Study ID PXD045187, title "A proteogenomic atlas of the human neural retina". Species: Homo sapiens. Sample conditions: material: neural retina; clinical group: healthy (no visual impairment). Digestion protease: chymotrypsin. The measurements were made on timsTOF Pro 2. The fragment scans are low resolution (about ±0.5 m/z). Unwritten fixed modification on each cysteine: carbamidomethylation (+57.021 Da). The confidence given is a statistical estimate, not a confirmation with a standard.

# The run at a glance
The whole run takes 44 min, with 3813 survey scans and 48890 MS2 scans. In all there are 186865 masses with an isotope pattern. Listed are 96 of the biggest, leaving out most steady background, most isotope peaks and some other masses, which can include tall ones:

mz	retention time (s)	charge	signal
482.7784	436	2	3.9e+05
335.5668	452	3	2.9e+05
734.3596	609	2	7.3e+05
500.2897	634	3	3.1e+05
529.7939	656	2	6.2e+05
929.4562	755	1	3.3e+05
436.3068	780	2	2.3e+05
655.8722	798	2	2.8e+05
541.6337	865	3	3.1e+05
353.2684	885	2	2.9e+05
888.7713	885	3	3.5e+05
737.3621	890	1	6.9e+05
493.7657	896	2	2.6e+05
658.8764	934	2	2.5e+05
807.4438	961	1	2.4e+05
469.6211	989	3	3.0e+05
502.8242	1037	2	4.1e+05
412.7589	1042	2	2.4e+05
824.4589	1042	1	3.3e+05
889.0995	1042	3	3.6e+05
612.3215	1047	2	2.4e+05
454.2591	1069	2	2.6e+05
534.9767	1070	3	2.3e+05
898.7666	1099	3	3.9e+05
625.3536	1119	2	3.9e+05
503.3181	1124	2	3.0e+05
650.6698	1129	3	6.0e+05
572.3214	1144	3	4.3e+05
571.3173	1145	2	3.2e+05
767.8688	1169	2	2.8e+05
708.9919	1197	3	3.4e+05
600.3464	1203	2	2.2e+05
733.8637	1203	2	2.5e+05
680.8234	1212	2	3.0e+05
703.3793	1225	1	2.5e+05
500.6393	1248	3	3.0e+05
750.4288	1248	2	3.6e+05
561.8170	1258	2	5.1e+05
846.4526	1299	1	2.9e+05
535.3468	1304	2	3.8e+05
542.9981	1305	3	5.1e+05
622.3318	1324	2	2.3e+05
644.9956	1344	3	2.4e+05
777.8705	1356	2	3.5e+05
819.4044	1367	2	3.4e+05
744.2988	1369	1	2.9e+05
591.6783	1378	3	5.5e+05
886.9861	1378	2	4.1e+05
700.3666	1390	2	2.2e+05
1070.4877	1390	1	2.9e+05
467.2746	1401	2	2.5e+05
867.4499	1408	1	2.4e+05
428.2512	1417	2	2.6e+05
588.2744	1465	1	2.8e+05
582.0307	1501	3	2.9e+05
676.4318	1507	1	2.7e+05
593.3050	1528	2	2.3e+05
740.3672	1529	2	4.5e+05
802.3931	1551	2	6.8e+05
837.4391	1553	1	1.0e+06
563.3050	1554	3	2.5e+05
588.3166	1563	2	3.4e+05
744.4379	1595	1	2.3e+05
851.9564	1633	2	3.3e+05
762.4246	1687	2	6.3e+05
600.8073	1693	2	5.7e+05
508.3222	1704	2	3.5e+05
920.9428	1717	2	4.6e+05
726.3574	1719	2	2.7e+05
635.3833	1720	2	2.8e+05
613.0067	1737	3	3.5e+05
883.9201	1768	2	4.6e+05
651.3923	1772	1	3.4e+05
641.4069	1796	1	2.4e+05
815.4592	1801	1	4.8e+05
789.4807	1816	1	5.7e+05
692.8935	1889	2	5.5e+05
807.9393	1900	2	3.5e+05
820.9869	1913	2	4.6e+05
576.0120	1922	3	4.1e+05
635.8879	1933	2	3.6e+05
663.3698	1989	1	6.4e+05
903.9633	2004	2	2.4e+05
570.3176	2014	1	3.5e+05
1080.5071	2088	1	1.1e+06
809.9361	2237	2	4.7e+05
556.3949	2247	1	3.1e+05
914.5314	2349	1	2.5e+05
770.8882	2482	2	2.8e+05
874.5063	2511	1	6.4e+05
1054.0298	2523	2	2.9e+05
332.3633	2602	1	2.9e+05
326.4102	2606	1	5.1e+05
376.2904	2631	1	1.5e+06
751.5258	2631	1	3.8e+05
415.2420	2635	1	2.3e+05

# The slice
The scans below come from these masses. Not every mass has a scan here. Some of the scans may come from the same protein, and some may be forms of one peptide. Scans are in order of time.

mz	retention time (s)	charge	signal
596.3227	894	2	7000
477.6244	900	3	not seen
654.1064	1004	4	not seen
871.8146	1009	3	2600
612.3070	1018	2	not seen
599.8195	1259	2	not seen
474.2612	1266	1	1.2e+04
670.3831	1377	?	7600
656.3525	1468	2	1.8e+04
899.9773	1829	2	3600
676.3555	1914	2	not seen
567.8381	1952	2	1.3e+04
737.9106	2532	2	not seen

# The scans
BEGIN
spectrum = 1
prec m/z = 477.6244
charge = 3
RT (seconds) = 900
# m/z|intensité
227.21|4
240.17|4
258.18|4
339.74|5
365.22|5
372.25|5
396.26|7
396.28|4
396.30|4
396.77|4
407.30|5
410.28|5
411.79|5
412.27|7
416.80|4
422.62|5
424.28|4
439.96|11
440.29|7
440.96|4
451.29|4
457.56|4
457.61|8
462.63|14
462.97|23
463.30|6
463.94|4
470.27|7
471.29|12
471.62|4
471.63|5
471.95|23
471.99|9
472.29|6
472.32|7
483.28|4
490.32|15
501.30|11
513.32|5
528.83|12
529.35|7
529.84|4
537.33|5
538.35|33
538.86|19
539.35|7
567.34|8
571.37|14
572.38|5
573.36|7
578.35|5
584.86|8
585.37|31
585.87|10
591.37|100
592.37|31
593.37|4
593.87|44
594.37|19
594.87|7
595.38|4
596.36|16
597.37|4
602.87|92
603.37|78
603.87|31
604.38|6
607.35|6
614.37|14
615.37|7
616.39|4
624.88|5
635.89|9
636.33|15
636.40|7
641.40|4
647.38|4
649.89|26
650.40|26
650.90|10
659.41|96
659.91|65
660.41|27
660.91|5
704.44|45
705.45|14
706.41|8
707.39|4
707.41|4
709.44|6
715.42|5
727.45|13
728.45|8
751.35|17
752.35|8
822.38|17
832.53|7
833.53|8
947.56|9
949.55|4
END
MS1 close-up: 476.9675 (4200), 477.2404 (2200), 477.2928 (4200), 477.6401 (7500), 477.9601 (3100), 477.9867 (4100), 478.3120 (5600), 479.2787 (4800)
Fragment annotation: y4 490.32; y5 591.37; y6 704.44; y7 832.53; y8 947.56; y9++ 538.35; y10++ 602.87; y11++ 659.41; b2 227.21; b6 727.45; b8++ 471.29; a5 571.37; b11++ or y11-H2O++ 650.40; y5 13C 592.37; y6 13C 705.45; b6 13C 728.45
First choice: IIEKDKITTRTL, firm, 98%

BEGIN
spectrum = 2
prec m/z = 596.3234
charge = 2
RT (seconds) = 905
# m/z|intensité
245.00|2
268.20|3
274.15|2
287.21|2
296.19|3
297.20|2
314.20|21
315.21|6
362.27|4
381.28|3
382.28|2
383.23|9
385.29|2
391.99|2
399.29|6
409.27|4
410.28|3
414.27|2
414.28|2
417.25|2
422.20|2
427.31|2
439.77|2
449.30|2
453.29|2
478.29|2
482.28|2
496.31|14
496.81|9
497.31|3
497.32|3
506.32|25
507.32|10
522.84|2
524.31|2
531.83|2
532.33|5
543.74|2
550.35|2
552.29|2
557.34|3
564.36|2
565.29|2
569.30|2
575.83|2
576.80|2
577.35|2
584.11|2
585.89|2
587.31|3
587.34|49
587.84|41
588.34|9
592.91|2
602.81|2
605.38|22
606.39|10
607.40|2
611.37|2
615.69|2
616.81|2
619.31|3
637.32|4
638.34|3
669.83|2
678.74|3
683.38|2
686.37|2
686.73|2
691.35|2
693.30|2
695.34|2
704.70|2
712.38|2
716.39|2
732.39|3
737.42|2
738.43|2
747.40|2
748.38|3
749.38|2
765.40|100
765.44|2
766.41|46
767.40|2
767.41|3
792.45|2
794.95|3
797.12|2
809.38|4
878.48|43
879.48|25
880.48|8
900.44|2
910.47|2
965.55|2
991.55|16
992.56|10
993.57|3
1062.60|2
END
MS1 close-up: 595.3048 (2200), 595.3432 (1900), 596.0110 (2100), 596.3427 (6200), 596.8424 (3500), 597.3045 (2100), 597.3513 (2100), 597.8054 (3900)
Fragment annotation: y3 362.27; y5 605.38; y6 765.40; y6++ 383.23; y7 878.48; y7++ 439.77; b3 314.20; y6-H2O 747.40; y6-NH3 748.38; b3-H2O 296.19; b4-H2O 409.27; a4 399.29; y5 13C 606.39; y7 13C 879.48
First choice: LISLCKDVPF, fair, 75%; else LSILCKDVPF, speculative, 20%; else EALICVGSSKK, speculative, 5%

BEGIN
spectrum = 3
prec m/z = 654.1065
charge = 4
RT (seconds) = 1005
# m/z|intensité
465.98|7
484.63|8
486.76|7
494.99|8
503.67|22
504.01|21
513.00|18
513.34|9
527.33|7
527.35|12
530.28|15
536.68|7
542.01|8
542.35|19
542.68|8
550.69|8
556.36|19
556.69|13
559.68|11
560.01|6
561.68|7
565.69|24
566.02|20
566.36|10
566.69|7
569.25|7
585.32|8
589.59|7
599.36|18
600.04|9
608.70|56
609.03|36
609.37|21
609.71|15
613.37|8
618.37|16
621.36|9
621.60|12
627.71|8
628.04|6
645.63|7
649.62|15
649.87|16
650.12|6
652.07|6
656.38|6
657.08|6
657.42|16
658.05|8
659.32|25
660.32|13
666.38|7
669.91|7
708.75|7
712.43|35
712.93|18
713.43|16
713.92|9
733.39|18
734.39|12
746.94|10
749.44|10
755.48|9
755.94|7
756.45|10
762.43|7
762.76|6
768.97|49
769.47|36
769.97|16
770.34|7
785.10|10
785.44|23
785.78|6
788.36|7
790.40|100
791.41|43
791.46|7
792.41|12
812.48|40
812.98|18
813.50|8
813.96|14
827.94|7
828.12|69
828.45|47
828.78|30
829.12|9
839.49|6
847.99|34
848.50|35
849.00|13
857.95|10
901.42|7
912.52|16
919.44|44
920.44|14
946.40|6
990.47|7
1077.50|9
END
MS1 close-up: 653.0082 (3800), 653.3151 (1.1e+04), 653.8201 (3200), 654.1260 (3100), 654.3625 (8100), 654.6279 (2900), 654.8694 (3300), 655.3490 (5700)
Fragment annotation: y6 618.37; y7 733.39; y8 790.40; y9 919.44; y10 990.47; y11 1077.50; b5 527.35; b6 656.38; b13++ 712.43; b14++ 768.97; b15++ 812.48; b16++ 847.99; b17+++ 608.70; b24+++ 828.12; y9-H2O 901.42; y5-H2O or b14+++ 513.34; b8 or b17++ 912.52; p-H2O++++ 649.87; y8 13C 791.41; y9 13C 920.44
First choice: VVEKAEQQKKAAIISAEGDSKAAEL, firm, 99%

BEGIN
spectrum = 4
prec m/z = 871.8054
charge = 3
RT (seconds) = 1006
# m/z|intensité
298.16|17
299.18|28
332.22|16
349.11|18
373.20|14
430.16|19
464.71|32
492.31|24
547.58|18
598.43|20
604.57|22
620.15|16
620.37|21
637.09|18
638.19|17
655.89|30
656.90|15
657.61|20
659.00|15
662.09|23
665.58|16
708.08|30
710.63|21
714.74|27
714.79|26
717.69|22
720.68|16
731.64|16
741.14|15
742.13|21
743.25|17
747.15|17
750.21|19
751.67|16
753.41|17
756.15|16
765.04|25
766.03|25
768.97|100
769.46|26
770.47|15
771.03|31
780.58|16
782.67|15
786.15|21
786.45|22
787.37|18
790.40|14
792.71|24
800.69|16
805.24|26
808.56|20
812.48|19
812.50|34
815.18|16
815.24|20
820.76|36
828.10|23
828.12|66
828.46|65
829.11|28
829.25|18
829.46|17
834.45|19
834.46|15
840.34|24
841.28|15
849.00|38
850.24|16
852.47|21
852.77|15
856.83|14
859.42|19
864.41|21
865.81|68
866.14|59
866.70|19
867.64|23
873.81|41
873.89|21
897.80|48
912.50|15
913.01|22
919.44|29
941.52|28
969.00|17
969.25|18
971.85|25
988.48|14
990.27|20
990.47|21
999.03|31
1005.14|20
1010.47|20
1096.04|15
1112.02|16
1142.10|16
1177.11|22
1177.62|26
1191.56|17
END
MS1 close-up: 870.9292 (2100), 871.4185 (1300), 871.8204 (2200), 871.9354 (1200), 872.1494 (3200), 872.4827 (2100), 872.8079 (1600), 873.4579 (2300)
The same neutral mass as scan 3, in a different charge state and at about the same time. The peaks in common include that scan's b14++, b15++, b24+++, y8, y9 and y10.
Fragment annotation: y3 332.22; y8 790.40; y9 919.44; y10 990.47; b12++ 655.89; b14++ 768.97; b15++ 812.50; b19++ 999.03; b23++ 1177.11; b24+++ 828.12; b8 or b17++ 912.50; p-H2O+++ 865.81
First choice: VVEKAEQQKKAAIISAEGDSKAAEL, firm, 99%

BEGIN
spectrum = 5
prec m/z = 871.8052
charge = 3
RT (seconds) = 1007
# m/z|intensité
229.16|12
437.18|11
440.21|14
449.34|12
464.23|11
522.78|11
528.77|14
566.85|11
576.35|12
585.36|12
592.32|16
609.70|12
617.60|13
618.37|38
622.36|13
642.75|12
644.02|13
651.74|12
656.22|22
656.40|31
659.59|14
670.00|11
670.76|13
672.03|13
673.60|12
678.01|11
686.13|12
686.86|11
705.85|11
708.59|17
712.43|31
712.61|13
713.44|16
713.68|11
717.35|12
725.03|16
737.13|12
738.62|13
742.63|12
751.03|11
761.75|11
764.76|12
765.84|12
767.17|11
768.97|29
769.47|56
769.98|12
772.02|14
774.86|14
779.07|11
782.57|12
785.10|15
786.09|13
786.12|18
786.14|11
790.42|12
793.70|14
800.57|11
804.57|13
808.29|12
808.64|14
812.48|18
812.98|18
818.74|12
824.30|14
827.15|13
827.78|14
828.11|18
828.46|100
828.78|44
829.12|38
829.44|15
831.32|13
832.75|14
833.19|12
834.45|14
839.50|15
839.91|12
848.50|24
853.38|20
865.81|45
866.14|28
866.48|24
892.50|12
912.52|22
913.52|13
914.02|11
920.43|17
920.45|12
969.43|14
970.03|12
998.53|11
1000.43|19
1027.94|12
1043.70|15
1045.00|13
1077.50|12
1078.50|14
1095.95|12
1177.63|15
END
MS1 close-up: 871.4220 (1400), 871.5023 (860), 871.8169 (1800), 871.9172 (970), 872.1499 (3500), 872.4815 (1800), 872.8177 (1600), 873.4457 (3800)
The same precursor as scan 4 and at about the same time. The peaks in common include that scan's b14++, b15++, b24+++ and y8.
Fragment annotation: y6 618.37; y8 790.42; y11 1077.50; b6 656.40; b13++ 712.43; b14++ 768.97; b15++ 812.48; b19++ 998.53; b24+++ 828.46; b8 or b17++ 912.52; p-H2O+++ 865.81
First choice: VVEKAEQQKKAAIISAEGDSKAAEL, good, 90%

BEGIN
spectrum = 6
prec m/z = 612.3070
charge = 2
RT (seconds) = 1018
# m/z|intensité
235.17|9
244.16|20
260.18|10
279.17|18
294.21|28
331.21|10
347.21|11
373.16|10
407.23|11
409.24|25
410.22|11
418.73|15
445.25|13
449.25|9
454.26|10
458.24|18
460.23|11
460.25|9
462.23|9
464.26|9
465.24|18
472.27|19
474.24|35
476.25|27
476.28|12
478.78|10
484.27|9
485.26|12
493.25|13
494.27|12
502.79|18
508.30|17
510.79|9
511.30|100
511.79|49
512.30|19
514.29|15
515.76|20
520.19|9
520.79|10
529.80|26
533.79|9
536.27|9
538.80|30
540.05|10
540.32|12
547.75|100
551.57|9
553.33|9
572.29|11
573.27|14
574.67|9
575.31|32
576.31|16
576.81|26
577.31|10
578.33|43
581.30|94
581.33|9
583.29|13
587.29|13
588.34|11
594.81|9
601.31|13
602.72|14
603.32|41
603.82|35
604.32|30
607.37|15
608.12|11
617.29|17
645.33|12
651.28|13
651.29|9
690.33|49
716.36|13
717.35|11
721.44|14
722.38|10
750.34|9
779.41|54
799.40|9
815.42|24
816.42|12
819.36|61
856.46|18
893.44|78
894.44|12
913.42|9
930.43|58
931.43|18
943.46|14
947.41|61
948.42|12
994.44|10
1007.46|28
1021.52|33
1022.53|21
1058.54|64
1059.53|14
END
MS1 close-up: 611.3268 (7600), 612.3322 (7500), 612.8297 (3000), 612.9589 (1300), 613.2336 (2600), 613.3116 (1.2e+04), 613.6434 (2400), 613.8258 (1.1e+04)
Fragment annotation: y2 294.21; y3 409.24; y4 508.30; y5 607.37; y6 722.38; y7 779.41; y8 893.44; y9 1021.52; y9++ 511.30; b3 331.21; b4 445.25; b6 617.29; b7 716.36; b8 815.42; b9 930.43; b10 1058.54; b5-H2O 484.27; b5-NH3 485.26; b9-NH3 913.42; p-H2O++ 603.32; b8 13C 816.42; y8 13C 894.44; b9 13C 931.43; y9 13C 1022.53; b10 13C 1059.53
First choice: AMKNGDVVDKF, firm, 99%

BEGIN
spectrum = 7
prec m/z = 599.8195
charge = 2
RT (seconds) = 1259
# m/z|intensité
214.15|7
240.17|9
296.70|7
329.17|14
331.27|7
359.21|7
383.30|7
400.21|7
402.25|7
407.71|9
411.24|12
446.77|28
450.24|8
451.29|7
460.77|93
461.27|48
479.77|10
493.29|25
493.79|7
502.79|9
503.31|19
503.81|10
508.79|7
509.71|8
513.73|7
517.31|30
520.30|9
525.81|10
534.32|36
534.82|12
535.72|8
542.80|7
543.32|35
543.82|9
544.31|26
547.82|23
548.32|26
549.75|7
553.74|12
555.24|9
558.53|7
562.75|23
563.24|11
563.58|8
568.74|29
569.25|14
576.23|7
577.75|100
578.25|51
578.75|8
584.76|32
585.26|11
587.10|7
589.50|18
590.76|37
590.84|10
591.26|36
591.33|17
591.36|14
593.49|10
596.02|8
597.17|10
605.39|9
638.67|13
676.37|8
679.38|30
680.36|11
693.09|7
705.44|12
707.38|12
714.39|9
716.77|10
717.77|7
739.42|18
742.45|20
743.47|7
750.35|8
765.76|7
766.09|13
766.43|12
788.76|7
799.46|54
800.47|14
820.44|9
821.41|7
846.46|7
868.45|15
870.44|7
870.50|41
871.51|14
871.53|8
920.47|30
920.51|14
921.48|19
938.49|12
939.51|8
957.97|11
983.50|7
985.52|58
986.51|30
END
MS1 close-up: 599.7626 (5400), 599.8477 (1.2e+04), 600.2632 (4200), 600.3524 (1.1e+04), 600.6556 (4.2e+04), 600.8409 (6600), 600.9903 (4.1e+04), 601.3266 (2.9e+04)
Fragment annotation: y5 605.39; y6 742.45; y7 799.46; y8 870.50; y9 985.52; y9++ 493.29; y10++ 542.80; b2 214.15; b3 329.17; b4 400.21; b7 750.35; b8 821.41; b9 920.47; b9++ 460.77; b10++ 517.31; b4-NH3 383.30; b6-H2O 576.23; p-H2O++ 590.76; y6 13C 743.47; y7 13C 800.47; y8 13C 871.51; y9 13C 986.51
First choice: NVDAGHRAVIF, firm, 99%

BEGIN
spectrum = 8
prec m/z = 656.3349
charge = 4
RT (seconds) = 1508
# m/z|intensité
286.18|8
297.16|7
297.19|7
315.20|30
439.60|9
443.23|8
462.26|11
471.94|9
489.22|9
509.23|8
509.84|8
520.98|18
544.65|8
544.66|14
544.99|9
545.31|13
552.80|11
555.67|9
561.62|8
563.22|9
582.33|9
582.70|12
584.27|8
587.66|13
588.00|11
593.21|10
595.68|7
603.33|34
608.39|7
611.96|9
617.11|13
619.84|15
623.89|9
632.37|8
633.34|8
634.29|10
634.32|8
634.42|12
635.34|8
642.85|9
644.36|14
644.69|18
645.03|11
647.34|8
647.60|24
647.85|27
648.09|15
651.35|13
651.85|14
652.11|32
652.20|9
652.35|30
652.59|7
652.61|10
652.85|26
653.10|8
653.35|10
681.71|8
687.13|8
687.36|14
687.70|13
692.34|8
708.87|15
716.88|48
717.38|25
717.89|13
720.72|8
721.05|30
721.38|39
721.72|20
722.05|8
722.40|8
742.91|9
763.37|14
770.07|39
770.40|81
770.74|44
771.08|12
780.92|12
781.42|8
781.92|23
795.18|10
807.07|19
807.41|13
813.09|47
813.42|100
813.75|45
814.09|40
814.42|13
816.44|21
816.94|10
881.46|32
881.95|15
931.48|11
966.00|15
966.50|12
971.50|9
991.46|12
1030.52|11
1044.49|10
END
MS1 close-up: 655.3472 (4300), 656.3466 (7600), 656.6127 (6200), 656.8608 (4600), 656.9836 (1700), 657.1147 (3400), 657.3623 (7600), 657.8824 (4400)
Fragment annotation: y10++ 603.33; y11++ 652.85; y12++ 716.88; y13++ 780.92; y14++ 816.44; y17++ 966.00; y18++ 1030.52; y19+++ 721.38; y20+++ 770.40; y21+++ 813.42; b3 315.20; b4 462.26; b5 563.22; b6 692.34; b7 763.37; b9 991.46; b11++ 595.68; b3-H2O 297.16; b10-H2O 1044.49; p-H2O++++ 652.11
First choice: GKEFTEAVEAKQVAQQEAERARF, firm, 99%

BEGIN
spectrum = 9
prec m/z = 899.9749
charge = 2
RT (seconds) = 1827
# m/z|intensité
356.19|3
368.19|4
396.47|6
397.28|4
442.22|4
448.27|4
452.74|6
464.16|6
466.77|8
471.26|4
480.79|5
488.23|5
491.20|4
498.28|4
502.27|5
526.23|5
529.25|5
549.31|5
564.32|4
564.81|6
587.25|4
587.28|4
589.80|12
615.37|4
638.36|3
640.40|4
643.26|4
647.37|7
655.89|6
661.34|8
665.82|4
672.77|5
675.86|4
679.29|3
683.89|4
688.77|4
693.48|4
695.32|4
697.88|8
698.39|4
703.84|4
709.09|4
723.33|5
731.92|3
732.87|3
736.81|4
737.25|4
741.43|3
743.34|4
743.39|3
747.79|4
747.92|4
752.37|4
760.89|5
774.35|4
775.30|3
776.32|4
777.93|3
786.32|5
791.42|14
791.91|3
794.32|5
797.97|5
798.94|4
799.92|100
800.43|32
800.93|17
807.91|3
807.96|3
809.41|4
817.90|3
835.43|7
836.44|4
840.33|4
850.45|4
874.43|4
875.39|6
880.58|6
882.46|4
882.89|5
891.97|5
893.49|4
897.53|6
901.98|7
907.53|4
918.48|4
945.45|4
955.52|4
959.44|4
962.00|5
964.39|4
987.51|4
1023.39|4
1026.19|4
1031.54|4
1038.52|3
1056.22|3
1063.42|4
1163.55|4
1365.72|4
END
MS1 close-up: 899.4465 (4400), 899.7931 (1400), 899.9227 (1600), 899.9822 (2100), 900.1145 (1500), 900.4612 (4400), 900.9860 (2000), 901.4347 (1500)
Fragment annotation: y4 498.28; y9 907.53; b4 491.20; b6 661.34; b8 835.43; b5-NH3 587.25; b6-H2O 643.26; b9-H2O 874.43; b9-NH3 875.39; b10-H2O 987.51; y13-H2O++ or y13-NH3++ 589.80; b8 13C 836.44
First choice: (-17.03)-QHNQLGSSGLPAGALRPL, firm, 98%

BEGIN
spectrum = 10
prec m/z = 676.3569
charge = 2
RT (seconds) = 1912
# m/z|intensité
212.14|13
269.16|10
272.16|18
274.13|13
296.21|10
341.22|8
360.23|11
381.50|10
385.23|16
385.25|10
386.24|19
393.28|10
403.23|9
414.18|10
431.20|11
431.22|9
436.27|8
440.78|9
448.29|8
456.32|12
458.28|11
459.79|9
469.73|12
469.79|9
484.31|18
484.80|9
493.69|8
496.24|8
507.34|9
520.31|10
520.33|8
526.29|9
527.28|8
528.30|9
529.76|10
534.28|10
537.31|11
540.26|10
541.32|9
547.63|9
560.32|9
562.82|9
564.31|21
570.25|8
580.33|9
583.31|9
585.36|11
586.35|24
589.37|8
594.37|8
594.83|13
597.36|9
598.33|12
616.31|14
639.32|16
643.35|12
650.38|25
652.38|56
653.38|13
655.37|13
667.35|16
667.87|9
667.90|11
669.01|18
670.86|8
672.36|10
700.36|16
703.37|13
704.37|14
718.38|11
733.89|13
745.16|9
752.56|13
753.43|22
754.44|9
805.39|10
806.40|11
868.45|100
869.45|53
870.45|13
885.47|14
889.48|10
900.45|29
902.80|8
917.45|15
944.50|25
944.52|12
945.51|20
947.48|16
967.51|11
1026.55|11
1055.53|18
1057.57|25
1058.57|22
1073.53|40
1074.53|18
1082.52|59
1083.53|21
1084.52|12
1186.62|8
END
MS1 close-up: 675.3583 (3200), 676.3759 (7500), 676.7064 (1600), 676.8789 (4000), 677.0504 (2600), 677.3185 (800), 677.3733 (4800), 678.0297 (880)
Fragment annotation: y6 652.38; y7 753.43; y8 868.45; y9 967.51; y10 1082.52; b4 385.23; b5 484.31; b7 700.36; b9 885.47; b11 1073.53; b12 1186.62; b11-H2O 1055.53; a5 456.32; p-H2O++ 667.35; y6 13C 653.38; y7 13C 754.44; y8 13C 869.45; b11 13C 1074.53; y10 13C 1083.53
First choice: GVIDVDTGKSTLF, firm, 99%

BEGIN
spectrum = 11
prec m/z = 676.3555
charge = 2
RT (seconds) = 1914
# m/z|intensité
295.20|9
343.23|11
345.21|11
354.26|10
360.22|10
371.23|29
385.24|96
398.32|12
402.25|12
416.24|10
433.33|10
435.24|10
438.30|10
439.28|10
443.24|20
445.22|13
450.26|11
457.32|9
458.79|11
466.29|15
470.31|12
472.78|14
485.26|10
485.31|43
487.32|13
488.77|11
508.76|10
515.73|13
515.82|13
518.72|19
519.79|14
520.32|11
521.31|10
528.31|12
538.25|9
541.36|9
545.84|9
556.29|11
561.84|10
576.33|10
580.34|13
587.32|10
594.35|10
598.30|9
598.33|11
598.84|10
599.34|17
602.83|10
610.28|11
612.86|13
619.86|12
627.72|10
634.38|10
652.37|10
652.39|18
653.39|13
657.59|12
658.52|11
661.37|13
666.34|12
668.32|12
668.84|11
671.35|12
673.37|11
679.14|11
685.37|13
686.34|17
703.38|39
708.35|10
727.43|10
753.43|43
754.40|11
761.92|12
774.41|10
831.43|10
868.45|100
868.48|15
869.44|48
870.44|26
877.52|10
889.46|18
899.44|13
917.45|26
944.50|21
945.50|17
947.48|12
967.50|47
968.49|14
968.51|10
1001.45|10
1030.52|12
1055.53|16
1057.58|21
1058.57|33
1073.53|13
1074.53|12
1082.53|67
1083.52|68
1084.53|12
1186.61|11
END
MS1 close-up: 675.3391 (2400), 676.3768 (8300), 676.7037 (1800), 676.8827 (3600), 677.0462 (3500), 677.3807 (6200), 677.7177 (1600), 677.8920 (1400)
The same precursor as scan 10 and at about the same time. Recurring here: scan 10's b4, b11, b12, y6, y7, y8, y9 and y10.
Fragment annotation: y6 652.39; y7 753.43; y8 868.45; y9 967.50; y10 1082.53; b4 385.24; b6 599.34; b11 1073.53; b12 1186.61; y6-H2O 634.38; b5-H2O 466.29; b11-H2O 1055.53; y7 13C 754.40; y9 13C 968.49
First choice: GVIDVDTGKSTLF, firm, 99%

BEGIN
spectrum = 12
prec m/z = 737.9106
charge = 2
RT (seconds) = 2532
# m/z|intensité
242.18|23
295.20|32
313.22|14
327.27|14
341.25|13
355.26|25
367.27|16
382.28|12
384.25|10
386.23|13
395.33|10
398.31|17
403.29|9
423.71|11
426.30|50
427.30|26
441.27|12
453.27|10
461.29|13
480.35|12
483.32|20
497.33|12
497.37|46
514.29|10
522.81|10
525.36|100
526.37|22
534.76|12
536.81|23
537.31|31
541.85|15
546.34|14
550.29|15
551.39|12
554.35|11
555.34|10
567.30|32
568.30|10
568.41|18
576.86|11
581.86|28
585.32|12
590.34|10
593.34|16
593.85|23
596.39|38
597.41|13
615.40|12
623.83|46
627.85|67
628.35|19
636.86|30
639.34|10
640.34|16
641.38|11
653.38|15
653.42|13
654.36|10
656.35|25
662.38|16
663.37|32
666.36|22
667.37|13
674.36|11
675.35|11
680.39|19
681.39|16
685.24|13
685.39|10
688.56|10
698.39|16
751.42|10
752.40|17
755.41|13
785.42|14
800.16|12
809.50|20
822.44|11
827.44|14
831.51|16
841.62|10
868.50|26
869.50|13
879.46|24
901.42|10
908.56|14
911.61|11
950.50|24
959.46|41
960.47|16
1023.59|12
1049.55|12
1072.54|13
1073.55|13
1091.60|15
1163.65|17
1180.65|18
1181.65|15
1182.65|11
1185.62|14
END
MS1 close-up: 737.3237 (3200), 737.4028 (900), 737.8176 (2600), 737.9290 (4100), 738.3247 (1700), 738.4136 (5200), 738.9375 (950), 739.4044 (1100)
Fragment annotation: y2 295.20; y4 453.27; y5 567.30; y6 666.36; y8 822.44; y9 879.46; y10 950.50; y11 1049.55; b3 242.18; b4 355.26; b5 426.30; b6 525.36; b7 596.39; b8 653.38; b10 809.50; b11 908.56; b14 1180.65; y5-NH3 550.29; b13-H2O 1091.60; b14-NH3 1163.65; a4 327.27; a5 398.31; a6 497.37; b6 13C 526.37; y5 13C 568.30; b7 13C 597.41; b14 13C 1181.65
First choice: GLALAVAGGVVNSALY, good, 90%

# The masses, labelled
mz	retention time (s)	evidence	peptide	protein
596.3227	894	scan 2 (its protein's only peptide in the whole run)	LISLCKDVPF (uncertain)	ZNF451, if the peptide is right (rests on one peptide)
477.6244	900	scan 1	IIEKDKITTRTL	PSMB3
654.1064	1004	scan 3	VVEKAEQQKKAAIISAEGDSKAAEL	PHB1
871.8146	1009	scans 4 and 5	VVEKAEQQKKAAIISAEGDSKAAEL	PHB1
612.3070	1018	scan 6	AMKNGDVVDKF	TXN2
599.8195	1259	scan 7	NVDAGHRAVIF	PHB1
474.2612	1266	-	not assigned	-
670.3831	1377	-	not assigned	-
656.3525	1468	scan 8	GKEFTEAVEAKQVAQQEAERARF	PHB1
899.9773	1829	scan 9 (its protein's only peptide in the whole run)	(-17.03)-QHNQLGSSGLPAGALRPL	PODNL1 (rests on one peptide)
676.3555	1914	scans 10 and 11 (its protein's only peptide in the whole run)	GVIDVDTGKSTLF	PEPD (rests on one peptide)
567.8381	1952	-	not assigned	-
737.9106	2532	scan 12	GLALAVAGGVVNSALY	PHB1

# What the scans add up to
- Scans 3, 4, 5, 7, 8 and 12: 4 peptides of Prohibitin 1 (PHB1, P35232). These scans cover residues 13-39 and 176-223 of its 272 residues.